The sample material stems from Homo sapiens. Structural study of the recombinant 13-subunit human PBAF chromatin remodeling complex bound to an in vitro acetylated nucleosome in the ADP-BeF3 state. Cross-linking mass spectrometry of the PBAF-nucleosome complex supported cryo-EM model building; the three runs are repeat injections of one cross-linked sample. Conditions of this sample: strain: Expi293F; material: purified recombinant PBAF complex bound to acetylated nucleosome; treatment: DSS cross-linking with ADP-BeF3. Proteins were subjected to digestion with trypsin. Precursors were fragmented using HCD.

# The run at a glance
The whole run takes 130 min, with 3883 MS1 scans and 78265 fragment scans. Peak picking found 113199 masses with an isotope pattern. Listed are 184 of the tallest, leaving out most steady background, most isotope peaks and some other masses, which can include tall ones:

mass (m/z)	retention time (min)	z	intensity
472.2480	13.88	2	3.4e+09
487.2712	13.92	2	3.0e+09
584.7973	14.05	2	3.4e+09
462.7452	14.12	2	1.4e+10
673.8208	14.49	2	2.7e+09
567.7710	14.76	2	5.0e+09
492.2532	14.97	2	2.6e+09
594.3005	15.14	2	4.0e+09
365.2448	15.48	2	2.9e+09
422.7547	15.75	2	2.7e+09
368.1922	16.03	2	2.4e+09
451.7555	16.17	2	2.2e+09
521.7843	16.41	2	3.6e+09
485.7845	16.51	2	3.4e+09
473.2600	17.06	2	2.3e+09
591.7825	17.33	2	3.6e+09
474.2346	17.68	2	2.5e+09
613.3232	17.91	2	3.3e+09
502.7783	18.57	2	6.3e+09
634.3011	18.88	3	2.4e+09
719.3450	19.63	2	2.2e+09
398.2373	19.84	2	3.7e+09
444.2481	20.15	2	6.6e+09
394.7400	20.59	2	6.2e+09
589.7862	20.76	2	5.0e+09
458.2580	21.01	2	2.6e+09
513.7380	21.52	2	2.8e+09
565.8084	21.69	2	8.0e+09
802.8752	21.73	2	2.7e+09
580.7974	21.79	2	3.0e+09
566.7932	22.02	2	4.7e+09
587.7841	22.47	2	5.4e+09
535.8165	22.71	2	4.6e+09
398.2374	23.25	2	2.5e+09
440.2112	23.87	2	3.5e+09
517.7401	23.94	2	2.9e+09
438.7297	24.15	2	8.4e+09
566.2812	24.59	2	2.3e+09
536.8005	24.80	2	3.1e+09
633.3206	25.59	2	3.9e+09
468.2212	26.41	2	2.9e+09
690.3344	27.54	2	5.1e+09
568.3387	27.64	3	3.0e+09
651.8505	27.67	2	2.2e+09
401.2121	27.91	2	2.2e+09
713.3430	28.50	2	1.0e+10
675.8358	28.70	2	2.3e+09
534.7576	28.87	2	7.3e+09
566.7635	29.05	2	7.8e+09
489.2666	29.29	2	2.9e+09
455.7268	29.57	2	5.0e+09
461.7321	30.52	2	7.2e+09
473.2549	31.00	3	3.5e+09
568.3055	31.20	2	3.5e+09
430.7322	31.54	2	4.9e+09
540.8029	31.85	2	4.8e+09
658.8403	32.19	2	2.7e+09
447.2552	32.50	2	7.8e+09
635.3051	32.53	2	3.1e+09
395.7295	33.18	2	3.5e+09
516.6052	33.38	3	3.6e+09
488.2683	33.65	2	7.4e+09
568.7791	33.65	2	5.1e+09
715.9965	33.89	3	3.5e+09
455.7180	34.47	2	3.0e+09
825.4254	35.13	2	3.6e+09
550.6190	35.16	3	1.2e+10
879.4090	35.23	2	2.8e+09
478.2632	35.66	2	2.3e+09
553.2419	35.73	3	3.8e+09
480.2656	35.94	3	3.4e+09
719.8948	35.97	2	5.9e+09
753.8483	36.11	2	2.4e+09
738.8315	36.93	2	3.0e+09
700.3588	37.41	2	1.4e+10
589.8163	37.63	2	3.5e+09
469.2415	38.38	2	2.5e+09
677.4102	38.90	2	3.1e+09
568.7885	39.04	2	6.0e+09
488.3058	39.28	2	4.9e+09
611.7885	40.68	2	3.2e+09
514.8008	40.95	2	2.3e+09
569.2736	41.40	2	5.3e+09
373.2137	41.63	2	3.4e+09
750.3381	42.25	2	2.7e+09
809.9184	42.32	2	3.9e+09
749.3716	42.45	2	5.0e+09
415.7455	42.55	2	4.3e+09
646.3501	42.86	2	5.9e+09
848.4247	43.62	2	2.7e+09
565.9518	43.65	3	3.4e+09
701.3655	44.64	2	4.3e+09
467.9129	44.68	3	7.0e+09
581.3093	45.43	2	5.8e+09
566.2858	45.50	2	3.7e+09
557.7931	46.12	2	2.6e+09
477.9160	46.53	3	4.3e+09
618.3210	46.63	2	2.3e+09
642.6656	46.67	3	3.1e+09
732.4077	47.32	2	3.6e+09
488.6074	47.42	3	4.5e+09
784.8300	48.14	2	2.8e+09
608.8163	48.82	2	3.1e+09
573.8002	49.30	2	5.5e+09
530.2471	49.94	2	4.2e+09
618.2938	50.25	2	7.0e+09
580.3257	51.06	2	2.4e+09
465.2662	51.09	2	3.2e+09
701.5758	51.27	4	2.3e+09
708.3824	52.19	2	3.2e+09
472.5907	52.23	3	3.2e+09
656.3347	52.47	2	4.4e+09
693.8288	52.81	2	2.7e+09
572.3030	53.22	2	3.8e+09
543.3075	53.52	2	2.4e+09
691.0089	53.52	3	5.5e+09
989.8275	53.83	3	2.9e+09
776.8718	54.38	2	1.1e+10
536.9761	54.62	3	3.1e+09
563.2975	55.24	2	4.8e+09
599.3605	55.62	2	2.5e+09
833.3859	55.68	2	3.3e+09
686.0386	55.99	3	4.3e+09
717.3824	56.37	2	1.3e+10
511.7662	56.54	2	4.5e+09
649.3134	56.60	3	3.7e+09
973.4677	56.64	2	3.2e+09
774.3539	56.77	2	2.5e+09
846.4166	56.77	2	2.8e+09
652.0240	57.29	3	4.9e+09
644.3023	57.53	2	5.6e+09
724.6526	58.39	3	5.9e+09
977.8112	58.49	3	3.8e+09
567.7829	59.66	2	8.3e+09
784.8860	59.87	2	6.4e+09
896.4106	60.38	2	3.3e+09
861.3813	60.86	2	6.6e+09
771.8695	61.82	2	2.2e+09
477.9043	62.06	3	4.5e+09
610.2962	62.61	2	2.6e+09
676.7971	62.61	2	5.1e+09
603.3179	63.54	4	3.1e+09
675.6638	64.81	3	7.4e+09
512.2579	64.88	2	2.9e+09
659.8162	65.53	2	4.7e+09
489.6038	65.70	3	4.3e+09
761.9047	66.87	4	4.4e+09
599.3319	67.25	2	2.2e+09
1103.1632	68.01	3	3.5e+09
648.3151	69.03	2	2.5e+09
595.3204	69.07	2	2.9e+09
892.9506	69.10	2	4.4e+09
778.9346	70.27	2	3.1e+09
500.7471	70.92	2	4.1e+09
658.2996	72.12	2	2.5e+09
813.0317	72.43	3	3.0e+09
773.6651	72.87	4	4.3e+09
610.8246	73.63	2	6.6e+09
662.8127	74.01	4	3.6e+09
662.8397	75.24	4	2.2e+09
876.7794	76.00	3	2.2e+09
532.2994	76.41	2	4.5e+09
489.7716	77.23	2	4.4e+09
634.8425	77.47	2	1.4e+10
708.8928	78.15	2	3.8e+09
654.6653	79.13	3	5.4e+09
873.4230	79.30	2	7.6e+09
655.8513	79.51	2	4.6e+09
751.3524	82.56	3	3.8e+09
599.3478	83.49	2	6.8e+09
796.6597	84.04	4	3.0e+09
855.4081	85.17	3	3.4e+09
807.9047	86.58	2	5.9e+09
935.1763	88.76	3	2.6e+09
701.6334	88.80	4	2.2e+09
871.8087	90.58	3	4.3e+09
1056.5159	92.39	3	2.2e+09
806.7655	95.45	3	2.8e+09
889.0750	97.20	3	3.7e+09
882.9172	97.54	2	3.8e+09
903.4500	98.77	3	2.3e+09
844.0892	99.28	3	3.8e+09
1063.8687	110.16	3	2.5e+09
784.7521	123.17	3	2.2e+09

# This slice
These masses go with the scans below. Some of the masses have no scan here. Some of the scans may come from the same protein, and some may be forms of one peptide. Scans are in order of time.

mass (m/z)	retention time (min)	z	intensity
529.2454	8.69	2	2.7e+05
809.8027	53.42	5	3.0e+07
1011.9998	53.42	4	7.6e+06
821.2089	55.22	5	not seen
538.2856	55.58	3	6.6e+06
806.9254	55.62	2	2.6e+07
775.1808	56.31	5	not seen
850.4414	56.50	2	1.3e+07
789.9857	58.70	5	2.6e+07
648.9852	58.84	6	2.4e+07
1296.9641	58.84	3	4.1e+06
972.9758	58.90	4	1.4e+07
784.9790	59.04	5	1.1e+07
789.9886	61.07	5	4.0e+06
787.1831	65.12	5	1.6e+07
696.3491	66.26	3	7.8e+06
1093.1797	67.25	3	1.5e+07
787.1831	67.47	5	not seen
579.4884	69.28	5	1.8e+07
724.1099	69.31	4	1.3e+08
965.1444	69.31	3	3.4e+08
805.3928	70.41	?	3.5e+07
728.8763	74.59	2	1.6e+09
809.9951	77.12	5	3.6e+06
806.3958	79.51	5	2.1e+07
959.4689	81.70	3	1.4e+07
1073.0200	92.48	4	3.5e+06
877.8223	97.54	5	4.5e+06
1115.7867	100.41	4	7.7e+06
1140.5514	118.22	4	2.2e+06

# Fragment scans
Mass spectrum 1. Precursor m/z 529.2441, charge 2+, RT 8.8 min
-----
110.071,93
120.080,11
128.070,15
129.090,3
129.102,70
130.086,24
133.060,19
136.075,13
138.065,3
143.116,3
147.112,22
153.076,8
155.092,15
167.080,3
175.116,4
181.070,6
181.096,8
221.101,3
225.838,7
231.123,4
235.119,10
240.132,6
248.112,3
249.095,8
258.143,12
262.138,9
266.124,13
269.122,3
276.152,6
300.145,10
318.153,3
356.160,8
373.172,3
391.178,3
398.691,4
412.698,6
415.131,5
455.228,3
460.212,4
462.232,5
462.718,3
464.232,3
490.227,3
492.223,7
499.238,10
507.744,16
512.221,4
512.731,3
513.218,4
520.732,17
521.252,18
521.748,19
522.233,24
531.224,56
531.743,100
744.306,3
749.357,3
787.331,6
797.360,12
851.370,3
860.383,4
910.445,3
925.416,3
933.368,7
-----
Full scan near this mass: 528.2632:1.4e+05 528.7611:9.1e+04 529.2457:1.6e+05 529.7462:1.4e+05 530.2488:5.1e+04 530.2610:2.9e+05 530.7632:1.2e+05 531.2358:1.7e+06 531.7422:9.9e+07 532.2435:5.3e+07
Peak annotations: 147.112 y1; 262.138 y2; 391.178 y3; 492.223 y4; 749.357 y7; 181.070 b1; 129.102 y1-H2O; 130.086 y1-NH3; 373.172 y3-H2O; 860.383 y8-NH3; 153.076 a1; 520.732 precursor-NH3 2+; 240.132 GTV-H2O internal; 258.143 GTV internal; 110.071 immonium H
Top hit: [Carbamyl]-HQGTVTEDK (prob. 65%) / none of these (prob. 35%)

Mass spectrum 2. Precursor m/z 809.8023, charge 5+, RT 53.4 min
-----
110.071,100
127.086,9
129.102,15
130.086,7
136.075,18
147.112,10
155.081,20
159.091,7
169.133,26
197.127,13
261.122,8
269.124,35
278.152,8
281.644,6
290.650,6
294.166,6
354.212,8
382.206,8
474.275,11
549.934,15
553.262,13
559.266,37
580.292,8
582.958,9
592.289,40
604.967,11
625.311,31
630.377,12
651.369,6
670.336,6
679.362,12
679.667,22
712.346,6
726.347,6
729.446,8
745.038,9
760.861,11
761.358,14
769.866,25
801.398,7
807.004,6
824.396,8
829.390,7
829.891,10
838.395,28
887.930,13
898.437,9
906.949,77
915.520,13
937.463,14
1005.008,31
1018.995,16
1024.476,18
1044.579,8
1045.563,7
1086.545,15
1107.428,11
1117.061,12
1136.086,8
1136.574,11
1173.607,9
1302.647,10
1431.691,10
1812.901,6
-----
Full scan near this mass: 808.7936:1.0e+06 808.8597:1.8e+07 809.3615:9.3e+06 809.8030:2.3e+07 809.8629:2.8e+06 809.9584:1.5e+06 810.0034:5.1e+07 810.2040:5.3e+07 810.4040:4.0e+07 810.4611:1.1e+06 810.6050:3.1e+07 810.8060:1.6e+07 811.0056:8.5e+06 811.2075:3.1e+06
Peak annotations: 147.112 y1; 278.152 y2; 474.275 y4; 630.377 y5; 729.446 y6; 915.520 y7; 1173.607 y9; 1302.647 y10; 1431.691 y11; 1812.901 y15; 906.949 y15 2+; 604.967 y15 3+; 1005.008 y17 2+; 670.336 y17 3+; 1086.545 y18 2+; 294.166 b2; 580.292 b5; 290.650 b5 2+; 679.362 b6; 1024.476 b9; 726.347 b13 2+; 769.866 b14 2+; 838.395 b15 2+; 559.266 b15 3+; 887.930 b16 2+; 592.289 b16 3+; 937.463 b17 2+; 625.311 b17 3+; 1018.995 b18 2+; 679.667 b18 3+; 1117.061 b20 2+; 745.038 b20 3+; 129.102 y1-H2O; 130.086 y1-NH3; 898.437 y15-NH3 2+; 281.644 b5-H2O 2+; 760.861 b14-H2O 2+; 761.358 b14-NH3 2+; 829.390 b15-H2O 2+; 651.369 a6; 127.086 PG-CO internal; 155.081 PG internal; 169.133 PV-CO internal; 197.127 PV internal; 261.122 YP internal; 269.124 PGN internal; 382.206 PGNL internal; 110.071 immonium H; 136.075 immonium Y; 159.091 immonium W; 829.891 b15-H2O 2+ isotope
Top hit: RHQGTVTEDKNNASHVVYPVPGNLEEEEWVRPVMK (prob. 99%)

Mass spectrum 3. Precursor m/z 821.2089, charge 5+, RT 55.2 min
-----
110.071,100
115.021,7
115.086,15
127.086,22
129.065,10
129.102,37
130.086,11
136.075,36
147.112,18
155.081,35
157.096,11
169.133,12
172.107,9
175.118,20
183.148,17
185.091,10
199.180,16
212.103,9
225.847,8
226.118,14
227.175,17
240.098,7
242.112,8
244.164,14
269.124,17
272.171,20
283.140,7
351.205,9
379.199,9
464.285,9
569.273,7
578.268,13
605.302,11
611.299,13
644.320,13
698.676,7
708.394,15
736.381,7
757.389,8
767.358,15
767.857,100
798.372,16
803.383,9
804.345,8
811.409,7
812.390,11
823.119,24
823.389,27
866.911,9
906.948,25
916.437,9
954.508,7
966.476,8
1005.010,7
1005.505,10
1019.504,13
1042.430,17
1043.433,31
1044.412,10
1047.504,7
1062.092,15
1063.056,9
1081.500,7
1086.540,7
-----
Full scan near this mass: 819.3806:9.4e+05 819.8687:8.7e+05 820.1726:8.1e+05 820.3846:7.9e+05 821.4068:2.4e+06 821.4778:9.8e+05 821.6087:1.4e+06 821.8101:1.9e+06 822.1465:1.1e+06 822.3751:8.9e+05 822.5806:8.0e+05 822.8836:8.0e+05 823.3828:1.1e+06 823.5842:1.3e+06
Peak annotations: 147.112 y1; 906.948 y15 2+; 1005.010 y17 2+; 1086.540 y18 2+; 736.381 b6; 966.476 b8; 1081.500 b9; 605.302 b10 2+; 798.372 b14 2+; 866.911 b15 2+; 578.268 b15 3+; 916.437 b16 2+; 611.299 b16 3+; 644.320 b17 3+; 1047.504 b18 2+; 698.676 b18 3+; 129.102 y1-H2O; 130.086 y1-NH3; 269.124 PGN internal; 351.205 PVPG internal; 110.071 immonium H; 136.075 immonium Y; 1005.505 y17 2+ isotope
Top hit: RH[Carbamidomethyl]QGTVTEDKNNASHVVYPVPGNLEEEEWVRPVMK (prob. 30%) / none of these (prob. 70%)

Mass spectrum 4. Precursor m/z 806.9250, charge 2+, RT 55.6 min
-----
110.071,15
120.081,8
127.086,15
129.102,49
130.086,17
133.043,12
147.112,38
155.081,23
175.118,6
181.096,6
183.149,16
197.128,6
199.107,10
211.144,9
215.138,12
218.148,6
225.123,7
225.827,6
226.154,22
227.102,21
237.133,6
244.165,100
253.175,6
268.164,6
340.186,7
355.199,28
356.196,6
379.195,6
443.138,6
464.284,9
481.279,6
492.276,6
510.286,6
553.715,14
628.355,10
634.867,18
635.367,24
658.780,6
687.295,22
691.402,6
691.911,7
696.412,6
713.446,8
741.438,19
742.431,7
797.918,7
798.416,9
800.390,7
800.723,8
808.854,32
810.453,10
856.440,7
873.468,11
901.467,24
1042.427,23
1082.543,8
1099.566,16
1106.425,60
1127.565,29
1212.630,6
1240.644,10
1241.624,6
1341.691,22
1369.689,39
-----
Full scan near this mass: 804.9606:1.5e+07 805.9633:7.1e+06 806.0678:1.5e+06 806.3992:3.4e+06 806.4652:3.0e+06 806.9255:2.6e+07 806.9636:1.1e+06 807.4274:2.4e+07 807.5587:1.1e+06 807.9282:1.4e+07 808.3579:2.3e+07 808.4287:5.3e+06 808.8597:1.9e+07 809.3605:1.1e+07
Peak annotations: 147.112 y1; 244.165 y2; 628.355 b5; 741.438 b6; 901.467 b7; 1127.565 b9; 1240.644 b10; 1369.689 b11; 129.102 y1-H2O; 130.086 y1-NH3; 226.154 y2-H2O; 355.199 y3-H2O; 1341.691 y11-H2O; 237.133 b2-NH3; 713.446 a6; 873.468 a7; 1099.566 a9; 797.918 precursor-H2O 2+; 798.416 precursor-NH3 2+; 340.186 PEI internal; 120.081 immonium F; 133.043 immonium C(cam)
Top hit: RPNIFLC[Carbamidomethyl]PEIEPK (prob. 99%)

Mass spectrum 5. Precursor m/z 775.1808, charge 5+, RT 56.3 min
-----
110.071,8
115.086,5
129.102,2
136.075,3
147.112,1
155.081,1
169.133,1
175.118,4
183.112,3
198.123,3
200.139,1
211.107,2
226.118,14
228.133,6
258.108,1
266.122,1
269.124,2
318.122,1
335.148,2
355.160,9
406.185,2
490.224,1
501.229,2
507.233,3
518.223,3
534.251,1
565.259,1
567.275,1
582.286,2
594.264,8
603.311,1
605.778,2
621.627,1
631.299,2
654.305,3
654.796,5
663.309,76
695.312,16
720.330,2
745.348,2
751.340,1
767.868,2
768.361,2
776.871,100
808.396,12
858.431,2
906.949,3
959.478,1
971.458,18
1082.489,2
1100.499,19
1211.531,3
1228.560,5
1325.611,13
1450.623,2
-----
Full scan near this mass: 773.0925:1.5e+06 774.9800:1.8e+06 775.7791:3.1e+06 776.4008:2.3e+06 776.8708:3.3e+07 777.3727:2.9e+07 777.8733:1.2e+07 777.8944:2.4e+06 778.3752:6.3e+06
Peak annotations: nothing assigned
Top hit: not identified

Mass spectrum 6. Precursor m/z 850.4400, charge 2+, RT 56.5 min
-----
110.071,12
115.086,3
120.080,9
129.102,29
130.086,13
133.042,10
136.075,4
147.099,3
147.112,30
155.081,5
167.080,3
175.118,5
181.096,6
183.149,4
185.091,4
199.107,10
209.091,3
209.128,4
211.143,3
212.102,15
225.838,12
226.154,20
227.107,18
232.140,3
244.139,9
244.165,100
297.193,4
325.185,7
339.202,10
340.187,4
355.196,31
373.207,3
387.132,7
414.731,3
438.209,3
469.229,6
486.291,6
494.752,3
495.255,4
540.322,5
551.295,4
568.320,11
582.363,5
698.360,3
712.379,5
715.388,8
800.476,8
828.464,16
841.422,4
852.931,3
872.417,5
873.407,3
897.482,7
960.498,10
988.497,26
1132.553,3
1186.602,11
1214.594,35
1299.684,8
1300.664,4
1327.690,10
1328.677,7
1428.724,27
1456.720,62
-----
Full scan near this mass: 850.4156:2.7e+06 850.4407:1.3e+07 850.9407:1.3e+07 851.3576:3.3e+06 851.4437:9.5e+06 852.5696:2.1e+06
Compared with scan 4, this peptide measures about 87.03 Da heavier. Shared peaks include that scan's y1 and y2. Shifted by that mass: scan 4's b5 to 715.388 (b6 here), b6 to 828.464 (b7 here), b7 to 988.497 (b8 here), b9 to 1214.594 (b10 here), b10 to 1327.690 (b11 here).
Peak annotations: 147.112 y1; 244.165 y2; 373.207 y3; 486.291 y4; 712.379 y6; 872.417 y7; 1132.553 y9; 244.139 b2; 568.320 b5; 715.388 b6; 828.464 b7; 988.497 b8; 494.752 b8 2+; 1214.594 b10; 1327.690 b11; 1456.720 b12; 129.102 y1-H2O; 130.086 y1-NH3; 226.154 y2-H2O; 355.196 y3-H2O; 438.209 b4-NH3; 551.295 b5-NH3; 698.360 b6-NH3; 540.322 a5; 800.476 a7; 1186.602 a10; 1299.684 a11; 1428.724 a12; 212.102 PN internal; 325.185 PNI internal; 340.187 PEI internal; 387.132 C[Carbamidomethyl]PE internal; 469.229 PEIE internal; 120.080 immonium F; 133.042 immonium C(cam); 495.255 b8 2+ isotope
Top hit: SRPNIFLC[Carbamidomethyl]PEIEPK (prob. 99%)

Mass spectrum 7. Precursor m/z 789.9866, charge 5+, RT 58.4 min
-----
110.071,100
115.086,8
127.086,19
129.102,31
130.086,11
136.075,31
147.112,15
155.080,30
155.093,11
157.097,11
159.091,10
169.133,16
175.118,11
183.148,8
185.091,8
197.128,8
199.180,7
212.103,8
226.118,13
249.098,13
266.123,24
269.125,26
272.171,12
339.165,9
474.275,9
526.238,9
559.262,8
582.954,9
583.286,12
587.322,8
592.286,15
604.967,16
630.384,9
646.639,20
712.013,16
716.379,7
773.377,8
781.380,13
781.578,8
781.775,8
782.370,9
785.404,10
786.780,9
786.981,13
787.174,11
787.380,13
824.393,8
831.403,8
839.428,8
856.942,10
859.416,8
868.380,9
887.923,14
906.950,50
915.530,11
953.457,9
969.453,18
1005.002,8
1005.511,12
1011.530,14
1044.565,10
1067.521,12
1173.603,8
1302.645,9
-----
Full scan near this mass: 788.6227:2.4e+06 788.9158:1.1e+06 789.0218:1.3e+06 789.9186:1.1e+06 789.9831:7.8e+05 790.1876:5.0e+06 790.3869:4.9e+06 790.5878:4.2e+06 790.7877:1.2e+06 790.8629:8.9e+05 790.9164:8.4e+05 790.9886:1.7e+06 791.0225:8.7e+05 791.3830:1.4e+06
Peak annotations: 147.112 y1; 474.275 y4; 915.530 y7; 1044.565 y8; 1173.603 y9; 1302.645 y10; 906.950 y15 2+; 604.967 y15 3+; 1005.002 y17 2+; 266.123 b2; 868.380 b8; 526.238 b14 3+; 559.262 b15 3+; 887.923 b16 2+; 592.286 b16 3+; 969.453 b17 2+; 646.639 b17 3+; 1067.521 b19 2+; 712.013 b19 3+; 129.102 y1-H2O; 130.086 y1-NH3; 249.098 b2-NH3; 127.086 PG-CO internal; 155.080 PG internal; 169.133 PV-CO internal; 197.128 PV internal; 269.125 PGN internal; 110.071 immonium H; 136.075 immonium Y; 159.091 immonium W; 1005.511 y17 2+ isotope
Top hit: HQGTVTEDK[Carbamidomethyl]NNASHVVYPVPGNLEEEEWVRPVMK (prob. 20%) / HQGTVTEDKNNASH[Carbamidomethyl]VVYPVPGNLEEEEWVRPVMK (prob. 15%) / none of these (prob. 65%)

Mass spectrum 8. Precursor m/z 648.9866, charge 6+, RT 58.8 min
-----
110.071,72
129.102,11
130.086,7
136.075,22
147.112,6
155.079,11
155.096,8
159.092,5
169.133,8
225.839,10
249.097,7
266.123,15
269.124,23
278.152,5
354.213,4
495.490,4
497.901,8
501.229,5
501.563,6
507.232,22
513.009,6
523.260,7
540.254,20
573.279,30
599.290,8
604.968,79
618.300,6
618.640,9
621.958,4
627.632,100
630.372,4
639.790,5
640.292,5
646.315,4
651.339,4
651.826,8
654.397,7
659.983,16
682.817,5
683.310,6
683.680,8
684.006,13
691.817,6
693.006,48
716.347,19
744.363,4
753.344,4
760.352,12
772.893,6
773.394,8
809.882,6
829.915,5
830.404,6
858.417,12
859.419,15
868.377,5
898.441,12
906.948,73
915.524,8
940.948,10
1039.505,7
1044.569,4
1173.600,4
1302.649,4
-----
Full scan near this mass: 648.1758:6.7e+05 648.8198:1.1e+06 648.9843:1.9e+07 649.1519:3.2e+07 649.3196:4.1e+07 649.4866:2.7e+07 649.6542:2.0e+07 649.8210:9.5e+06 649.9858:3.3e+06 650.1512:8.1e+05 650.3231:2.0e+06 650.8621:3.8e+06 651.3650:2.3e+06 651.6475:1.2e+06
Relative to scan 2, this peptide measures about 156.10 Da lighter. Recurring here: scan 2's y1, y2, y5, y7, y9, y10, y15 2+ and y15 3+. Moved by the same mass, divided by the ion's charge: that scan's b6 to 523.260 (b5 here), b9 to 868.377 (b8 here), b14 2+ to 691.817 (b13 2+ here), b15 2+ to 760.352 (b14 2+ here), b15 3+ to 507.232 (b14 3+ here).
Peak annotations: 147.112 y1; 278.152 y2; 630.372 y5; 915.524 y7; 1044.569 y8; 1173.600 y9; 1302.649 y10; 651.826 y10 2+; 716.347 y11 2+; 772.893 y12 2+; 829.915 y13 2+; 858.417 y14 2+; 906.948 y15 2+; 604.968 y15 3+; 266.123 b2; 523.260 b5; 753.344 b7; 868.377 b8; 691.817 b13 2+; 760.352 b14 2+; 507.232 b14 3+; 809.882 b15 2+; 540.254 b15 3+; 859.419 b16 2+; 573.279 b16 3+; 940.948 b17 2+; 627.632 b17 3+; 659.983 b18 3+; 693.006 b19 3+; 744.363 b21 3+; 129.102 y1-H2O; 130.086 y1-NH3; 898.441 y15-NH3 2+; 249.097 b2-NH3; 639.790 b12-NH3 2+; 682.817 b13-H2O 2+; 683.310 b13-NH3 2+; 269.124 PGN internal; 640.292 PGNLEE internal; 110.071 immonium H; 136.075 immonium Y; 159.092 immonium W; 773.394 y12 2+ isotope
Top hit: HQGTVTEDKNNASHVVYPVPGNLEEEEWVRPVMK (prob. 99%)

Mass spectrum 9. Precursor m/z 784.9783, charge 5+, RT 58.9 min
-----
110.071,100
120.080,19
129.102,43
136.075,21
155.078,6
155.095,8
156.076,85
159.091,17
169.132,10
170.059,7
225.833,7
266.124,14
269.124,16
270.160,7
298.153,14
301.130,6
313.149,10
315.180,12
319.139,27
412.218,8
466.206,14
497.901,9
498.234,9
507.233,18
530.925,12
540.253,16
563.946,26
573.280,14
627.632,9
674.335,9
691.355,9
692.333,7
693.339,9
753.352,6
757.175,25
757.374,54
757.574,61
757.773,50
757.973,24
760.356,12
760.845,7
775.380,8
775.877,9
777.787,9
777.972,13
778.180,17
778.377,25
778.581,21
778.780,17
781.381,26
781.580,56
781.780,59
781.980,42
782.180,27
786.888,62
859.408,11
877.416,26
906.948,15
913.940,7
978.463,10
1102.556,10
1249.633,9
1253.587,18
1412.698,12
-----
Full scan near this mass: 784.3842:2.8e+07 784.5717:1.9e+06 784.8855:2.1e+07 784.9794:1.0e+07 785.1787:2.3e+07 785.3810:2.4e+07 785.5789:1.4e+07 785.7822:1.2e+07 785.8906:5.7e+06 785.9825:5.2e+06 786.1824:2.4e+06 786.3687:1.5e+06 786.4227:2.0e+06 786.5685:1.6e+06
Peak annotations: nothing assigned
Top hit: unknown

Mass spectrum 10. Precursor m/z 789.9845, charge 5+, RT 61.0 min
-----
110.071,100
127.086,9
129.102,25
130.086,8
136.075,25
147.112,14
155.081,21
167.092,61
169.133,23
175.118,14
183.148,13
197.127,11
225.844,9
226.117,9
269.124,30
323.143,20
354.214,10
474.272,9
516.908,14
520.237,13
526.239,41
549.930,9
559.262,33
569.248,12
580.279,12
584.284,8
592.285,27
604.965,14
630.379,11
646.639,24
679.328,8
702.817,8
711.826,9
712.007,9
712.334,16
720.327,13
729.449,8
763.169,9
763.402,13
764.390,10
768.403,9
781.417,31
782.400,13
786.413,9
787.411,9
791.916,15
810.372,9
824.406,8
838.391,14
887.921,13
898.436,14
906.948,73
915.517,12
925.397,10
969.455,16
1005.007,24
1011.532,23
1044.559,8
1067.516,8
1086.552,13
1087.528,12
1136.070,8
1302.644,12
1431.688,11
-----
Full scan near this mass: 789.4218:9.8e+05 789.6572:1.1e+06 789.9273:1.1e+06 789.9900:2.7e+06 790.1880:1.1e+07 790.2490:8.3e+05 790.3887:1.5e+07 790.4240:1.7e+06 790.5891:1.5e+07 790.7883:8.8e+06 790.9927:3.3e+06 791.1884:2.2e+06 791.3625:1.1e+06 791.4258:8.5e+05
Relative to scan 8, this peptide measures about 57.01 Da heavier. Shared peaks include that scan's y1, y5, y7, y8, y10, y15 2+ and y15 3+. Moved by the same mass, divided by the ion's charge: that scan's b5 to 580.279, b7 to 810.372, b8 to 925.397, b13 2+ to 720.327, b14 3+ to 526.239.
Peak annotations: 147.112 y1; 474.272 y4; 630.379 y5; 729.449 y6; 915.517 y7; 1044.559 y8; 1302.644 y10; 1431.688 y11; 906.948 y15 2+; 604.965 y15 3+; 1005.007 y17 2+; 1136.070 y19 2+; 323.143 b2; 580.279 b5; 810.372 b7; 925.397 b8; 720.327 b13 2+; 526.239 b14 3+; 838.391 b15 2+; 559.262 b15 3+; 887.921 b16 2+; 592.285 b16 3+; 969.455 b17 2+; 646.639 b17 3+; 1067.516 b19 2+; 712.007 b19 3+; 129.102 y1-H2O; 130.086 y1-NH3; 898.436 y15-NH3 2+; 167.092 a1; 127.086 PG-CO internal; 155.081 PG internal; 169.133 PV-CO internal; 197.127 PV internal; 269.124 PGN internal; 110.071 immonium H; 136.075 immonium Y
Top hit: H[Carbamidomethyl]QGTVTEDKNNASHVVYPVPGNLEEEEWVRPVMK (prob. 60%) / [Carbamidomethyl]-HQGTVTEDKNNASHVVYPVPGNLEEEEWVRPVMK (prob. 10%) / none of these (prob. 30%)

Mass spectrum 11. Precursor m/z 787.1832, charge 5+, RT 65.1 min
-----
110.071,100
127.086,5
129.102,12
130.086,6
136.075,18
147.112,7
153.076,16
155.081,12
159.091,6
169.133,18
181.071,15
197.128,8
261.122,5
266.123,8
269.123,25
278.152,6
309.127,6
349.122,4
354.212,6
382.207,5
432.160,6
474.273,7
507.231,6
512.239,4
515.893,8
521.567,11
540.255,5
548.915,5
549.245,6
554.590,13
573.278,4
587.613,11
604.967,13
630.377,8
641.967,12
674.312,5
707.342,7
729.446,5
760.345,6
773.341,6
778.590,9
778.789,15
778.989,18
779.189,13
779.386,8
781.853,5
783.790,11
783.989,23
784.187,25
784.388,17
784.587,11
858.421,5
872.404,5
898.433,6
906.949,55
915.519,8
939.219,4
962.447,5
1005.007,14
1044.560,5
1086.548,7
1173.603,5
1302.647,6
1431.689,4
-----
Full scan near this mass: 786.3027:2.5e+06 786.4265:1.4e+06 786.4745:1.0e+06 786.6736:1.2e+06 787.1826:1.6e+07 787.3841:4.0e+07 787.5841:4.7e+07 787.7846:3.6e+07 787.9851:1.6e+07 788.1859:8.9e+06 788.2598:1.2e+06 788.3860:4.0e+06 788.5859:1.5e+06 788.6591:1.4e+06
Compared with scan 8, the neutral mass is about 43.00 Da heavier. The peaks in common include that scan's y5, y7, y8, y9, y10, y14 2+, y15 2+ and y15 3+. Moved by the same mass, divided by the ion's charge: that scan's b2 to 309.127, b14 2+ to 781.853, b14 3+ to 521.567, b15 3+ to 554.590, b16 3+ to 587.613.
Peak annotations: 147.112 y1; 278.152 y2; 474.273 y4; 630.377 y5; 729.446 y6; 915.519 y7; 1044.560 y8; 1173.603 y9; 1302.647 y10; 1431.689 y11; 858.421 y14 2+; 906.949 y15 2+; 604.967 y15 3+; 1005.007 y17 2+; 1086.548 y18 2+; 181.071 b1; 309.127 b2; 781.853 b14 2+; 521.567 b14 3+; 554.590 b15 3+; 587.613 b16 3+; 962.447 b17 2+; 641.967 b17 3+; 674.312 b18 3+; 707.342 b19 3+; 129.102 y1-H2O; 130.086 y1-NH3; 898.433 y15-NH3 2+; 349.122 b3-NH3; 549.245 b5-NH3; 773.341 b14-NH3 2+; 872.404 b16-NH3 2+; 153.076 a1; 127.086 PG-CO internal; 155.081 PG internal; 169.133 PV-CO internal; 197.128 PV internal; 261.122 YP internal; 269.123 PGN internal; 382.207 PGNL internal; 110.071 immonium H; 136.075 immonium Y; 159.091 immonium W
Top hit: [Carbamyl]-HQGTVTEDKNNASHVVYPVPGNLEEEEWVRPVMK (prob. 85%) / none of these (prob. 15%)

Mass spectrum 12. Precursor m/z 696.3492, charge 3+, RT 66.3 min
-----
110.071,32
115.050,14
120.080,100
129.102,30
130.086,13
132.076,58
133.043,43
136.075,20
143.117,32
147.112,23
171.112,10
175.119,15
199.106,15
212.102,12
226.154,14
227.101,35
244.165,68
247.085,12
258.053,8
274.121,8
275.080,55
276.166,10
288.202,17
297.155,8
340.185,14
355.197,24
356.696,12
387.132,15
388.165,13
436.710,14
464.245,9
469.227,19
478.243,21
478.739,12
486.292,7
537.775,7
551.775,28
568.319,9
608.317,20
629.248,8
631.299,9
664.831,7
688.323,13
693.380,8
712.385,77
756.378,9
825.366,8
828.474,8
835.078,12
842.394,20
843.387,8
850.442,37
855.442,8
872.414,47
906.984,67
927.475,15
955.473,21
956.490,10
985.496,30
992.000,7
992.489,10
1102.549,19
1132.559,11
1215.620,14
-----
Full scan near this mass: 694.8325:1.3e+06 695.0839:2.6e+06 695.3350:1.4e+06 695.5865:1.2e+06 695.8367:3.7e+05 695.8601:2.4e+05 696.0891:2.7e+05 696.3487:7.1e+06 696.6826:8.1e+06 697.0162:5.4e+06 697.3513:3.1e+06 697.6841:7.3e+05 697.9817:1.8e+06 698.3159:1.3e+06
Compared with scan 6, the neutral mass is about 387.16 Da heavier. The peaks in common include that scan's y1, y2, y4, y6, y7 and y9. Moved by the same mass: scan 6's b2 to 631.299 (b5 here), b5 to 955.473 (b8 here), b6 to 1102.549 (b9 here), b7 to 1215.620 (b10 here).
Peak annotations: 147.112 y1; 244.165 y2; 486.292 y4; 712.385 y6; 356.696 y6 2+; 872.414 y7; 436.710 y7 2+; 985.496 y8; 1132.559 y9; 850.442 y14 2+; 906.984 y15 2+; 275.080 b2; 388.165 b3; 631.299 b5; 842.394 b7; 955.473 b8; 478.243 b8 2+; 1102.549 b9; 551.775 b9 2+; 1215.620 b10; 608.317 b10 2+; 129.102 y1-H2O; 130.086 y1-NH3; 226.154 y2-H2O; 355.197 y3-H2O; 258.053 b2-NH3; 825.366 b7-NH3; 247.085 a2; 927.475 a8; 199.106 PE-CO internal; 212.102 PN internal; 227.101 PE internal; 274.121 C[Carbamidomethyl]L internal; 340.185 PEI internal; 387.132 C[Carbamidomethyl]PE internal; 469.227 PEIE internal; 120.080 immonium F; 133.043 immonium C(cam)
Top hit: NC[Carbamidomethyl]LSRPNIFLC[Carbamidomethyl]PEIEPK (prob. 99%)

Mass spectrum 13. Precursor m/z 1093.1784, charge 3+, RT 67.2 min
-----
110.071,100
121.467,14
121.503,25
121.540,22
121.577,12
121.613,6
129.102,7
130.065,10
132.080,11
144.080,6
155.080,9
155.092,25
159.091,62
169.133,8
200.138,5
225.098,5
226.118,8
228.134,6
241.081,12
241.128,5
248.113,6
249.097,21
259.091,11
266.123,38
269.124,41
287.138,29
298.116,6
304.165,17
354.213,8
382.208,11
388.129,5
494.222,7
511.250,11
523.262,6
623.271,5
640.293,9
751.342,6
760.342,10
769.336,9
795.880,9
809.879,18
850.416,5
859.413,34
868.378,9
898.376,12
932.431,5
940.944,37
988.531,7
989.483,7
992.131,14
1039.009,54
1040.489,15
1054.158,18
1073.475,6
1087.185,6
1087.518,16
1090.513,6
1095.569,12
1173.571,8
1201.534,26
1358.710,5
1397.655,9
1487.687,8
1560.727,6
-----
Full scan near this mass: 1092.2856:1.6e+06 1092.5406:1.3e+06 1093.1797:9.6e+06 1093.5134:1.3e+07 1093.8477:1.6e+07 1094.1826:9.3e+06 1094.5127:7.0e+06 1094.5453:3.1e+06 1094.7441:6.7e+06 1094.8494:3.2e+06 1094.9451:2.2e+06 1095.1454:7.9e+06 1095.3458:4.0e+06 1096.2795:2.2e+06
Against scan 8, this peptide measures about 611.36 Da lighter. Shared peaks include that scan's b2, b5, b8, b14 2+, b15 2+, b16 2+ and b17 2+. Shifted by that mass: scan 8's y7 to 304.165 (y2 here).
Peak annotations: 304.165 y2; 1201.534 y10; 1397.655 y12; 1560.727 y13; 266.123 b2; 523.262 b5; 868.378 b8; 760.342 b14 2+; 809.879 b15 2+; 859.413 b16 2+; 940.944 b17 2+; 1039.009 b19 2+; 1487.687 b27 2+; 248.113 b2-H2O; 249.097 b2-NH3; 751.342 b14-H2O 2+; 850.416 b16-H2O 2+; 932.431 b17-NH3 2+; 1087.185 precursor-H2O 3+; 155.080 PG internal; 200.138 NL-CO internal; 225.098 SH internal; 228.134 NL internal; 241.081 EE-H2O internal; 259.091 EE internal; 269.124 PGN internal; 382.208 PGNL internal; 511.250 PGNLE internal; 640.293 PGNLEE internal; 110.071 immonium H; 159.091 immonium W; 1087.518 precursor-H2O 3+ isotope
Top hit: HQGTVTEDKNNASHVVYPVPGNLEEEEWV (prob. 90%)

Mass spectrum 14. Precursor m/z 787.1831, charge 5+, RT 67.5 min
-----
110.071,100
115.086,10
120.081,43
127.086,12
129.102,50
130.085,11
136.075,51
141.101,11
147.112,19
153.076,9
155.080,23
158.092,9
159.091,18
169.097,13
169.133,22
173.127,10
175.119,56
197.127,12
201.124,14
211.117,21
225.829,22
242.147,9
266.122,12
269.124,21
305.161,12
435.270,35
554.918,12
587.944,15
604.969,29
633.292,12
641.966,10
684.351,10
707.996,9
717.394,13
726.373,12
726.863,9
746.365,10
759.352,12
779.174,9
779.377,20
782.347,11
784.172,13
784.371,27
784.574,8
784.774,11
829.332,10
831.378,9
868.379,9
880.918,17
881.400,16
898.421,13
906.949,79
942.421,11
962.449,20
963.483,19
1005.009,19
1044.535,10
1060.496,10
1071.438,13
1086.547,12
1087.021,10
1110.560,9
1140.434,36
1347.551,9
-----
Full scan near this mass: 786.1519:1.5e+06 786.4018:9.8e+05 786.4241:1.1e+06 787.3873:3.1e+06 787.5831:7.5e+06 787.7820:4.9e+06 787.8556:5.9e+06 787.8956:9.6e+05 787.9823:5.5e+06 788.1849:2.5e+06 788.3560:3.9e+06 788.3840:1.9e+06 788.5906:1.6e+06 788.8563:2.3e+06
Peak annotations: nothing assigned
Top hit: not identified

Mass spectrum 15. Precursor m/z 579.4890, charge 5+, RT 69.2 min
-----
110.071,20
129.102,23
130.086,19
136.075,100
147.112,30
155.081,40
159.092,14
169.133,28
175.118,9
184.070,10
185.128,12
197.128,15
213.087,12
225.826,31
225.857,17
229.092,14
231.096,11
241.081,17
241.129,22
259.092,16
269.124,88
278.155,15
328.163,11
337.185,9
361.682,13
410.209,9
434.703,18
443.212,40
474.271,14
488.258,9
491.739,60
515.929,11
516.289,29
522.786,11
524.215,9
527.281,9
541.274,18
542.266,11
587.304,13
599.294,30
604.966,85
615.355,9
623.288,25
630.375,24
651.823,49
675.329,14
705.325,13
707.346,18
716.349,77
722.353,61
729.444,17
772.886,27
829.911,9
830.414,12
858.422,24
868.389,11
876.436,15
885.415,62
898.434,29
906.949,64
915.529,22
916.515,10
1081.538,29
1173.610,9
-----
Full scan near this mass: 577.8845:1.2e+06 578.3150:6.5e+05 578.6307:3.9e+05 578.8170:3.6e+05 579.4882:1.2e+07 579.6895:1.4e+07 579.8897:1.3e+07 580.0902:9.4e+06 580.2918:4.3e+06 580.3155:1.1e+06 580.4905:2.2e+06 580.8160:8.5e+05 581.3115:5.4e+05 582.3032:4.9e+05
Compared with scan 8, the neutral mass is about 995.47 Da lighter. Recurring here: scan 8's y9, y10 2+, y11 2+, y12 2+, y13 2+, y14 2+, y15 2+ and y15 3+. Moved by the same mass, divided by the ion's charge: that scan's b16 2+ to 361.682 (b7 2+ here), b17 2+ to 443.212 (b8 2+ here).
Peak annotations: 147.112 y1; 278.155 y2; 474.271 y4; 630.375 y5; 729.444 y6; 915.529 y7; 522.786 y8 2+; 1173.610 y9; 587.304 y9 2+; 651.823 y10 2+; 716.349 y11 2+; 772.886 y12 2+; 829.911 y13 2+; 858.422 y14 2+; 906.949 y15 2+; 604.966 y15 3+; 229.092 b2; 524.215 b5; 623.288 b6; 722.353 b7; 361.682 b7 2+; 885.415 b8; 443.212 b8 2+; 491.739 b9 2+; 1081.538 b10; 541.274 b10 2+; 675.329 b13 2+; 129.102 y1-H2O; 130.086 y1-NH3; 707.346 y11-H2O 2+; 898.434 y15-NH3 2+; 705.325 b7-NH3; 868.389 b8-NH3; 434.703 b8-NH3 2+; 155.081 PG internal; 169.133 PV-CO internal; 197.128 PV internal; 231.096 EE-CO internal; 241.081 EE-H2O internal; 259.092 EE internal; 269.124 PGN internal; 110.071 immonium H; 136.075 immonium Y; 159.092 immonium W; 830.414 y13 2+ isotope
Top hit: NNASHVVYPVPGNLEEEEWVRPVMK (prob. 99%)

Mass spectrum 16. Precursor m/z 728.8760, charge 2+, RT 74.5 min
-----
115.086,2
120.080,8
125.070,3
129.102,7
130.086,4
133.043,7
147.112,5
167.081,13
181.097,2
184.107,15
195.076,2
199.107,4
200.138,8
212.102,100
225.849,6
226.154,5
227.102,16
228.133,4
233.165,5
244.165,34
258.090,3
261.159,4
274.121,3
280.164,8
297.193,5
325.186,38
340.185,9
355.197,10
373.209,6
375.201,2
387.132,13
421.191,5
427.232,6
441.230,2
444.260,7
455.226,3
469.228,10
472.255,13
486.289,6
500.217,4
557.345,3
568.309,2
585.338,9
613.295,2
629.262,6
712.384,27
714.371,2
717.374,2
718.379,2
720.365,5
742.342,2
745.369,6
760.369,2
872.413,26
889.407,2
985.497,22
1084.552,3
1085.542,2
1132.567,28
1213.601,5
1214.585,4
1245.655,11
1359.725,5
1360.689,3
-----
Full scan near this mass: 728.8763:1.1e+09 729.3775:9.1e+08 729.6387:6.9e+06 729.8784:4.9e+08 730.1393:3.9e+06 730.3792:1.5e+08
Relative to scan 4, the neutral mass is about 156.10 Da lighter. The peaks in common include that scan's y1 and y2. Moved by the same mass: that scan's b5 to 472.255 (b4 here), b6 to 585.338 (b5 here), b7 to 745.369 (b6 here), b10 to 1084.552 (b9 here), b11 to 1213.601 (b10 here).
Peak annotations: 147.112 y1; 244.165 y2; 373.209 y3; 486.289 y4; 712.384 y6; 872.413 y7; 985.497 y8; 1132.567 y9; 1245.655 y10; 212.102 b2; 325.186 b3; 472.255 b4; 585.338 b5; 745.369 b6; 1084.552 b9; 1213.601 b10; 129.102 y1-H2O; 130.086 y1-NH3; 226.154 y2-H2O; 355.197 y3-H2O; 195.076 b2-NH3; 455.226 b4-NH3; 568.309 b5-NH3; 184.107 a2; 297.193 a3; 444.260 a4; 557.345 a5; 717.374 a6; 720.365 precursor-NH3 2+; 199.107 PE-CO internal; 200.138 NI-CO internal; 227.102 PE internal; 228.133 NI internal; 233.165 IF-CO internal; 258.090 C[Carbamidomethyl]P internal; 261.159 IF internal; 274.121 LC[Carbamidomethyl] internal; 340.185 PEI internal; 375.201 NIF internal; 387.132 C[Carbamidomethyl]PE internal; 421.191 FLC[Carbamidomethyl] internal; 469.228 PEIE internal; 500.217 LC[Carbamidomethyl]PE internal; 120.080 immonium F; 133.043 immonium C(cam)
Top hit: PNIFLC[Carbamidomethyl]PEIEPK (prob. 99%)

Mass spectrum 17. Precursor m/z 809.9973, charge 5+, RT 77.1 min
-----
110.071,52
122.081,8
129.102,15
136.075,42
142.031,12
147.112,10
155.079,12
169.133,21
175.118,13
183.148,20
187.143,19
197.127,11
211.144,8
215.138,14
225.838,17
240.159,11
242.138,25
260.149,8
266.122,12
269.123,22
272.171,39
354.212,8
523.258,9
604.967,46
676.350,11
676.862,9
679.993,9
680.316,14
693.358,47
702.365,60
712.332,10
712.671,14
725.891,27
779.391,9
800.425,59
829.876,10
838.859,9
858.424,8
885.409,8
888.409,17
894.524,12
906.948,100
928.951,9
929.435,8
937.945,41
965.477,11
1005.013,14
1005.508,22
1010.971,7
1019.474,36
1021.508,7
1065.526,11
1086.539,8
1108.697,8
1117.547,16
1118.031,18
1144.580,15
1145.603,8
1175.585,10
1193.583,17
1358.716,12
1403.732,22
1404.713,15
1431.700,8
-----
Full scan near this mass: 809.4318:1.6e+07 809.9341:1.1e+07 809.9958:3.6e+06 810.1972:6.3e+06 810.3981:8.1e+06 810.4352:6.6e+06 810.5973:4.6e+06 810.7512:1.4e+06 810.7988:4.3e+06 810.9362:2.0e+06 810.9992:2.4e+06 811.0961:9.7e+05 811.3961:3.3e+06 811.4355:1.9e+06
Peak annotations: 147.112 y1; 1431.700 y11; 858.424 y14 2+; 906.948 y15 2+; 604.967 y15 3+; 1005.013 y17 2+; 1086.539 y18 2+; 965.477 y25 3+; 888.409 b16 2+; 937.945 b17 2+; 1019.474 b18 2+; 679.993 b18 3+; 1117.547 b20 2+; 129.102 y1-H2O; 829.876 b15-H2O 2+; 928.951 b17-H2O 2+; 929.435 b17-NH3 2+; 1010.971 b18-NH3 2+; 269.123 PGN internal; 110.071 immonium H; 136.075 immonium Y; 1005.508 y17 2+ isotope
Top hit: RHQGTVTEDKN[Deamidated]NASHVVYPVPGNLEEEEWVRPVMK (prob. 30%) / RHQGTVTEDKNN[Deamidated]ASHVVYPVPGNLEEEEWVRPVMK (prob. 25%) / none of these (prob. 45%)

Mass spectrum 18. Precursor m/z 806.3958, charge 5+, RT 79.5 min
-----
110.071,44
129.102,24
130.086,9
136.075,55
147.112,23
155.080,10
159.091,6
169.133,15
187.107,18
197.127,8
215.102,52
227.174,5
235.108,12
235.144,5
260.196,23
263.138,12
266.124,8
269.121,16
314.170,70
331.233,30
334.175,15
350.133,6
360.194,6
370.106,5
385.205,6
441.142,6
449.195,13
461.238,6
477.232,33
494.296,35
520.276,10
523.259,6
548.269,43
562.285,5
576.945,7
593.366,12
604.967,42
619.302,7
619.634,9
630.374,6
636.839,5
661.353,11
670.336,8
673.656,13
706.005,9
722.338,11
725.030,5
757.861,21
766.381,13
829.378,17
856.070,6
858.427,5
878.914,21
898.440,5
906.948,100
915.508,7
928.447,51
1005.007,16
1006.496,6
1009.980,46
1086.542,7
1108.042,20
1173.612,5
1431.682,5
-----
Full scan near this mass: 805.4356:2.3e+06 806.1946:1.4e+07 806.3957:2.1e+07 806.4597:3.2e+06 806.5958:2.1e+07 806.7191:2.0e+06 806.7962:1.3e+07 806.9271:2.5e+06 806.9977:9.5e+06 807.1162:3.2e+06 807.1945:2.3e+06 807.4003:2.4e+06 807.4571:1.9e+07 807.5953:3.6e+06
Peak annotations: 147.112 y1; 630.374 y5; 915.508 y7; 1173.612 y9; 1431.682 y11; 858.427 y14 2+; 906.948 y15 2+; 604.967 y15 3+; 1005.007 y17 2+; 670.336 y17 3+; 1086.542 y18 2+; 619.634 b17 3+; 129.102 y1-H2O; 130.086 y1-NH3; 360.194 y3-NH3; 898.440 y15-NH3 2+; 461.238 b4-H2O; 562.285 b5-H2O; 661.353 b6-H2O; 110.071 immonium H; 136.075 immonium Y; 159.091 immonium W
Top hit: RHQGTVTEDKN[Ammonia-loss]NASHVVYPVPGNLEEEEWVRPVMK (prob. 15%) / RHQGTVTEDKNN[Ammonia-loss]ASHVVYPVPGNLEEEEWVRPVMK (prob. 15%) / none of these (prob. 70%)

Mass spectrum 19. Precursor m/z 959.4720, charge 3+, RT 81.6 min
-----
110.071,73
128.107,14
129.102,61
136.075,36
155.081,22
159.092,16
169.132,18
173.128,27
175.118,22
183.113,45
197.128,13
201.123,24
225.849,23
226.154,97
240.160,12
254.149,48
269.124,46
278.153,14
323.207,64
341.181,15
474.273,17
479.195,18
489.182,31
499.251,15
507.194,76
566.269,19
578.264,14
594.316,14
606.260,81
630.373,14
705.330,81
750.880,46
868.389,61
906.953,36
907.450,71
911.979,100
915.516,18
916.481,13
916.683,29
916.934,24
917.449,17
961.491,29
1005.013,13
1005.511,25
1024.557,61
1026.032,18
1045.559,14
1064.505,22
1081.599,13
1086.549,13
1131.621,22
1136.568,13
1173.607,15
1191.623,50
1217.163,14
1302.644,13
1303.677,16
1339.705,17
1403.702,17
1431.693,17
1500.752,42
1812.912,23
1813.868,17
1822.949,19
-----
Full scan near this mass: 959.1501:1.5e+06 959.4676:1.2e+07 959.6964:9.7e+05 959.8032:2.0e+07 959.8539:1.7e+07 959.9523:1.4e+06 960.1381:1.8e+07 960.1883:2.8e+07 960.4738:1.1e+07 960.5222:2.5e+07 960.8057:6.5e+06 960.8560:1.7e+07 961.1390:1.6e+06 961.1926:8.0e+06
Peak annotations: 278.153 y2; 474.273 y4; 630.373 y5; 915.516 y7; 1173.607 y9; 1302.644 y10; 1431.693 y11; 1812.912 y15; 906.953 y15 2+; 1005.013 y17 2+; 1086.549 y18 2+; 507.194 b5; 606.260 b6; 705.330 b7; 868.389 b8; 1064.505 b10; 916.934 b17 2+; 129.102 y1-H2O; 489.182 b5-H2O; 578.264 a6; 254.149 VPG internal; 269.124 PGN internal; 110.071 immonium H; 136.075 immonium Y; 159.092 immonium W; 907.450 y15 2+ isotope; 1005.511 y17 2+ isotope
Top hit: N[Ammonia-loss]NASHVVYPVPGNLEEEEWVRPVMK (prob. 35%) / NN[Ammonia-loss]ASHVVYPVPGNLEEEEWVRPVMK (prob. 35%) / none of these (prob. 30%)

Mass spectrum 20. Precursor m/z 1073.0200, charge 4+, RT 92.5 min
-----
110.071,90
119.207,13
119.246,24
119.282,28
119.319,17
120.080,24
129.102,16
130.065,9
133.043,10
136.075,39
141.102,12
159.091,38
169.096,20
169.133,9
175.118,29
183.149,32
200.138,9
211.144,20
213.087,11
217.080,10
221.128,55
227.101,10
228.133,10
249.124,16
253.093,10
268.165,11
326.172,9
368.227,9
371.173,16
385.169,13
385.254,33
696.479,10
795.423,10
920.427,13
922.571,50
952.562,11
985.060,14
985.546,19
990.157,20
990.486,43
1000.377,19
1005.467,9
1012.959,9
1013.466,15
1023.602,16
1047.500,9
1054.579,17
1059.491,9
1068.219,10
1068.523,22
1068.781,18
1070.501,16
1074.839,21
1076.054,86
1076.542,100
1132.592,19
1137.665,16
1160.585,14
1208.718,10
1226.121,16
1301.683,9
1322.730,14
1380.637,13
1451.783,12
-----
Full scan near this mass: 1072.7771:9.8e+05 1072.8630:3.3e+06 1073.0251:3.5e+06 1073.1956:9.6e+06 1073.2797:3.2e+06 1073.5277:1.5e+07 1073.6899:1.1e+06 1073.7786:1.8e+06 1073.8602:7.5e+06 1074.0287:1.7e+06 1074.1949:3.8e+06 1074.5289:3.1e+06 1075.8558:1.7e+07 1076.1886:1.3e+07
Peak annotations: 952.562 y8; 1023.602 y9; 1076.054 y20 2+; 1132.592 y21 2+; 228.133 b2; 1160.585 b9; 1012.959 b16 2+; 129.102 y1-H2O; 200.138 a2; 1068.523 precursor-NH3 4+; 385.169 PASE internal; 110.071 immonium H; 136.075 immonium Y; 159.091 immonium W; 1013.466 b16 2+ isotope; 1068.781 precursor-NH3 4+ isotope
Top hit: QVLLHWGYYPDSYDTWIPASEIEASVEDAPTPEKPRK via the M+1 peak (prob. 60%) / none of these (prob. 40%)

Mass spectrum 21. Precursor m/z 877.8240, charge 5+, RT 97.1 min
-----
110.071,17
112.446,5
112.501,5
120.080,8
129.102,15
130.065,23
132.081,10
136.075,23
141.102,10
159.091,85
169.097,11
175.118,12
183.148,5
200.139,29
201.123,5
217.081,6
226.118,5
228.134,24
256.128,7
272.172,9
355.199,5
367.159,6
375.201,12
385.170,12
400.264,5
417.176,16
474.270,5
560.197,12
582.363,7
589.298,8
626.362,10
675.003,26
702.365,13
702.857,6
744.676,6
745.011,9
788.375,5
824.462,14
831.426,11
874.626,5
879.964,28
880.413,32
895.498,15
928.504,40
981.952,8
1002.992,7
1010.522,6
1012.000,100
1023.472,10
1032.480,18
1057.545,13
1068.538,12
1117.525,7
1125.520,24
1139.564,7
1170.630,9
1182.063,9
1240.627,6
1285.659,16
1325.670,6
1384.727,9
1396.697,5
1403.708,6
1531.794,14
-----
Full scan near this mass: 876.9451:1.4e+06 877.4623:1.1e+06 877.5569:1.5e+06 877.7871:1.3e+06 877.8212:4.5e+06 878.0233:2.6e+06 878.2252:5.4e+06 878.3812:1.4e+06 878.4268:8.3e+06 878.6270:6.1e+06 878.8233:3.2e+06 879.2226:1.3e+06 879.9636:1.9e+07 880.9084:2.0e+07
Peak annotations: 175.118 y1; 272.172 y2; 400.264 y3; 626.362 y5; 824.462 y7; 895.498 y8; 1010.522 y9; 1139.564 y10; 1325.670 y12; 1396.697 y13; 1012.000 y19 2+; 675.003 y19 3+; 1068.538 y20 2+; 1403.708 b11; 702.365 b11 2+; 981.952 b16 2+; 1032.480 b17 2+; 1125.520 b18 2+; 1182.063 b19 2+; 788.375 b19 3+; 355.199 y6-H2O 2+; 1002.992 y19-H2O 2+; 226.118 b2-H2O; 1023.472 b17-H2O 2+; 141.102 PA-CO internal; 169.097 PA internal; 200.139 QV-CO internal; 217.081 DT internal; 228.134 QV internal; 256.128 PAS internal; 385.170 PASE internal; 560.197 PD[Dehydrated]SYD internal; 110.071 immonium H; 136.075 immonium Y; 159.091 immonium W
Top hit: DKQVLLHWGYYPD[Dehydrated]SYDTWIPASEIEASVEDAPTPEKPR (prob. 15%) / DKQVLLHWGYYPDSYD[Dehydrated]TWIPASEIEASVEDAPTPEKPR (prob. 15%) / DKQVLLHWGYYPDS[Dehydrated]YDTWIPASEIEASVEDAPTPEKPR (prob. 10%) / none of these (prob. 60%)

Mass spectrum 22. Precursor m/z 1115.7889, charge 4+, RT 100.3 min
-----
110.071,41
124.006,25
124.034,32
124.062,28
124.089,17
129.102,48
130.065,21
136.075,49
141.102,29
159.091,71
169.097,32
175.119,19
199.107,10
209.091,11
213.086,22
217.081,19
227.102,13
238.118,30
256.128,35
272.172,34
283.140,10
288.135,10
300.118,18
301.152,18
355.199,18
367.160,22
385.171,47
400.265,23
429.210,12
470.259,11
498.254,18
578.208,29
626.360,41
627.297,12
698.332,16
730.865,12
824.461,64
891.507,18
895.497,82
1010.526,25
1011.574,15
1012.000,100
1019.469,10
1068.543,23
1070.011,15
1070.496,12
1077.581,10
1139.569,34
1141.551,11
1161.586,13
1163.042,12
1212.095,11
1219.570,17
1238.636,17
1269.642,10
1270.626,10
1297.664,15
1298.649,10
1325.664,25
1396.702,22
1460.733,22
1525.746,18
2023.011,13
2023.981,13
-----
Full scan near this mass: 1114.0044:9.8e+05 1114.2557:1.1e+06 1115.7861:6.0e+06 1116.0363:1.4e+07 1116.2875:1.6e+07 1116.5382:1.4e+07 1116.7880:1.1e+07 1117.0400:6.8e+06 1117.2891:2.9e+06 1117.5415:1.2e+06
Peak annotations: 175.119 y1; 272.172 y2; 400.265 y3; 626.360 y5; 824.461 y7; 895.497 y8; 1010.526 y9; 1139.569 y10; 1238.636 y11; 1325.664 y12; 1396.702 y13; 1525.746 y14; 2023.011 y19; 1012.000 y19 2+; 1068.543 y20 2+; 1161.586 y21 2+; 1212.095 y22 2+; 301.152 b2; 429.210 b3; 891.507 b7; 1077.581 b8; 1297.664 b10; 1460.733 b11; 730.865 b11 2+; 1019.469 b16 2+; 1163.042 b18 2+; 1219.570 b19 2+; 355.199 y6-H2O 2+; 283.140 b2-H2O; 256.128 b4-NH3 2+; 141.102 PA-CO internal; 169.097 PA internal; 199.107 PT internal; 209.091 PE-H2O internal; 213.086 PD internal; 217.081 DT internal; 227.102 PE internal; 288.135 TW internal; 300.118 PDS internal; 385.171 PASE internal; 498.254 PASEI internal; 578.208 PDSYD internal; 627.297 PASEIE internal; 110.071 immonium H; 136.075 immonium Y; 159.091 immonium W
Top hit: DK[Carbamidomethyl]QVLLHWGYYPDSYDTWIPASEIEASVEDAPTPEKPR (prob. 55%) / D[Carbamidomethyl]KQVLLHWGYYPDSYDTWIPASEIEASVEDAPTPEKPR (prob. 10%) / [Carbamidomethyl]-DKQVLLHWGYYPDSYDTWIPASEIEASVEDAPTPEKPR (prob. 10%) / none of these (prob. 25%)

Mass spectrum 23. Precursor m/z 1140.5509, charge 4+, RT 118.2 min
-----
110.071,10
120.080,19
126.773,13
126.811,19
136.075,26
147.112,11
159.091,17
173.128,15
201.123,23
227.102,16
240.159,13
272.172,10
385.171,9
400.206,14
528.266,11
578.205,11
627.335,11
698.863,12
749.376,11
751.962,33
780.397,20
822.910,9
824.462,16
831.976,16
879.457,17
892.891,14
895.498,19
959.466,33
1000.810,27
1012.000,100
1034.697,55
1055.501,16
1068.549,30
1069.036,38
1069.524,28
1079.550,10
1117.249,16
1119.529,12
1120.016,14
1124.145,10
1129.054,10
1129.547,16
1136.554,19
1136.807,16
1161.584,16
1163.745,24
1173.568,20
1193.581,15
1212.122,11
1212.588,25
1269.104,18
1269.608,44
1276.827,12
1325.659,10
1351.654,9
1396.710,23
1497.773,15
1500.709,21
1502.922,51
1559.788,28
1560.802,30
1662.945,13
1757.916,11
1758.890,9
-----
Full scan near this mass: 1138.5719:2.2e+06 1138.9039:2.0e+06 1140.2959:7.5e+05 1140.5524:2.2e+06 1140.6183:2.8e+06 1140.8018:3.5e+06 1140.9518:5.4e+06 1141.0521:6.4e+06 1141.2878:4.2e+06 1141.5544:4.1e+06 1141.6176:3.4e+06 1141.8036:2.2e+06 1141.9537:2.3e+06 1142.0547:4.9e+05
Peak annotations: 272.172 y2; 824.462 y7; 895.498 y8; 1325.659 y12; 1396.710 y13; 698.863 y13 2+; 1012.000 y19 2+; 1068.549 y20 2+; 1161.584 y21 2+; 1212.122 y22 2+; 1269.608 y23 2+; 1500.709 y27 2+; 1000.810 y27 3+; 1559.788 b12; 780.397 b12 2+; 1119.529 b18 2+; 1212.588 b19 2+; 1269.104 b20 2+; 385.171 PASE internal; 578.205 PDSYD internal; 110.071 immonium H; 136.075 immonium Y; 159.091 immonium W; 1560.802 b12 isotope
Top hit: RDKQVLLHWGYYPDSYDTWIPASEIEASVEDAPTPEKPR (prob. 90%)

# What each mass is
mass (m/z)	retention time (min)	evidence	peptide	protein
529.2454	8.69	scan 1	[Carbamyl]-HQGTVTEDK (uncertain)	SMARCC2, if the peptide is right
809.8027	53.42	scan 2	RHQGTVTEDKNNASHVVYPVPGNLEEEEWVRPVMK	SMARCC2
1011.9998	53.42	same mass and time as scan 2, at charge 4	RHQGTVTEDKNNASHVVYPVPGNLEEEEWVRPVMK	SMARCC2
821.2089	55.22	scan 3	RH[Carbamidomethyl]QGTVTEDKNNASHVVYPVPGNLEEEEWVRPVMK (only a guess)	SMARCC2, if the peptide is right
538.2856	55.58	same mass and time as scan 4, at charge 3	RPNIFLC[Carbamidomethyl]PEIEPK	SMARCC2
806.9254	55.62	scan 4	RPNIFLC[Carbamidomethyl]PEIEPK	SMARCC2
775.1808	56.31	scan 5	not assigned	-
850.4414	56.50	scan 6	SRPNIFLC[Carbamidomethyl]PEIEPK	SMARCC2
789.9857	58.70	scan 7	HQGTVTEDK[Carbamidomethyl]NNASHVVYPVPGNLEEEEWVRPVMK (only a guess)	SMARCC2, if the peptide is right
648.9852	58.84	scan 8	HQGTVTEDKNNASHVVYPVPGNLEEEEWVRPVMK	SMARCC2
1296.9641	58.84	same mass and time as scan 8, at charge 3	HQGTVTEDKNNASHVVYPVPGNLEEEEWVRPVMK	SMARCC2
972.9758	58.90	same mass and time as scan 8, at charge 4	HQGTVTEDKNNASHVVYPVPGNLEEEEWVRPVMK	SMARCC2
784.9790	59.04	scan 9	not assigned	-
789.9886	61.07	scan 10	H[Carbamidomethyl]QGTVTEDKNNASHVVYPVPGNLEEEEWVRPVMK (uncertain)	SMARCC2, if the peptide is right
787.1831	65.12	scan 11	[Carbamyl]-HQGTVTEDKNNASHVVYPVPGNLEEEEWVRPVMK	SMARCC2
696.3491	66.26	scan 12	NC[Carbamidomethyl]LSRPNIFLC[Carbamidomethyl]PEIEPK	SMARCC2
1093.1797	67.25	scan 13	HQGTVTEDKNNASHVVYPVPGNLEEEEWV	SMARCC2
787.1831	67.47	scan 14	not assigned	-
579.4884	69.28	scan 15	NNASHVVYPVPGNLEEEEWVRPVMK	SMARCC2
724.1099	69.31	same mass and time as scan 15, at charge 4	NNASHVVYPVPGNLEEEEWVRPVMK	SMARCC2
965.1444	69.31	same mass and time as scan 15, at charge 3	NNASHVVYPVPGNLEEEEWVRPVMK	SMARCC2
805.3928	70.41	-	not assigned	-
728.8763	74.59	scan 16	PNIFLC[Carbamidomethyl]PEIEPK	SMARCC2
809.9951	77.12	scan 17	RHQGTVTEDKN[Deamidated]NASHVVYPVPGNLEEEEWVRPVMK (only a guess)	SMARCC2, if the peptide is right
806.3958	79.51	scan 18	RHQGTVTEDKN[Ammonia-loss]NASHVVYPVPGNLEEEEWVRPVMK (only a guess)	SMARCC2, if the peptide is right
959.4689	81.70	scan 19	N[Ammonia-loss]NASHVVYPVPGNLEEEEWVRPVMK (only a guess)	SMARCC2, if the peptide is right
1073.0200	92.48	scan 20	QVLLHWGYYPDSYDTWIPASEIEASVEDAPTPEKPRK via the M+1 peak (uncertain)	SMARCC2, if the peptide is right
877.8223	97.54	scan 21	DKQVLLHWGYYPD[Dehydrated]SYDTWIPASEIEASVEDAPTPEKPR (only a guess)	SMARCC2, if the peptide is right
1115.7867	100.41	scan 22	DK[Carbamidomethyl]QVLLHWGYYPDSYDTWIPASEIEASVEDAPTPEKPR (uncertain)	SMARCC2, if the peptide is right
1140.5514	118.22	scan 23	RDKQVLLHWGYYPDSYDTWIPASEIEASVEDAPTPEKPR	SMARCC2

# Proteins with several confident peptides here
- Scans 2, 4, 6, 8, 11, 12, 13, 15, 16 and 23: 9 peptides of SWI/SNF complex subunit SMARCC2 (SMARCC2, Q8TAQ2). These scans cover residues 135-151 and 162-235 of its 1214 residues. Scans 1, 3, 7, 10, 17, 18, 19, 20, 21 and 22 may belong here too.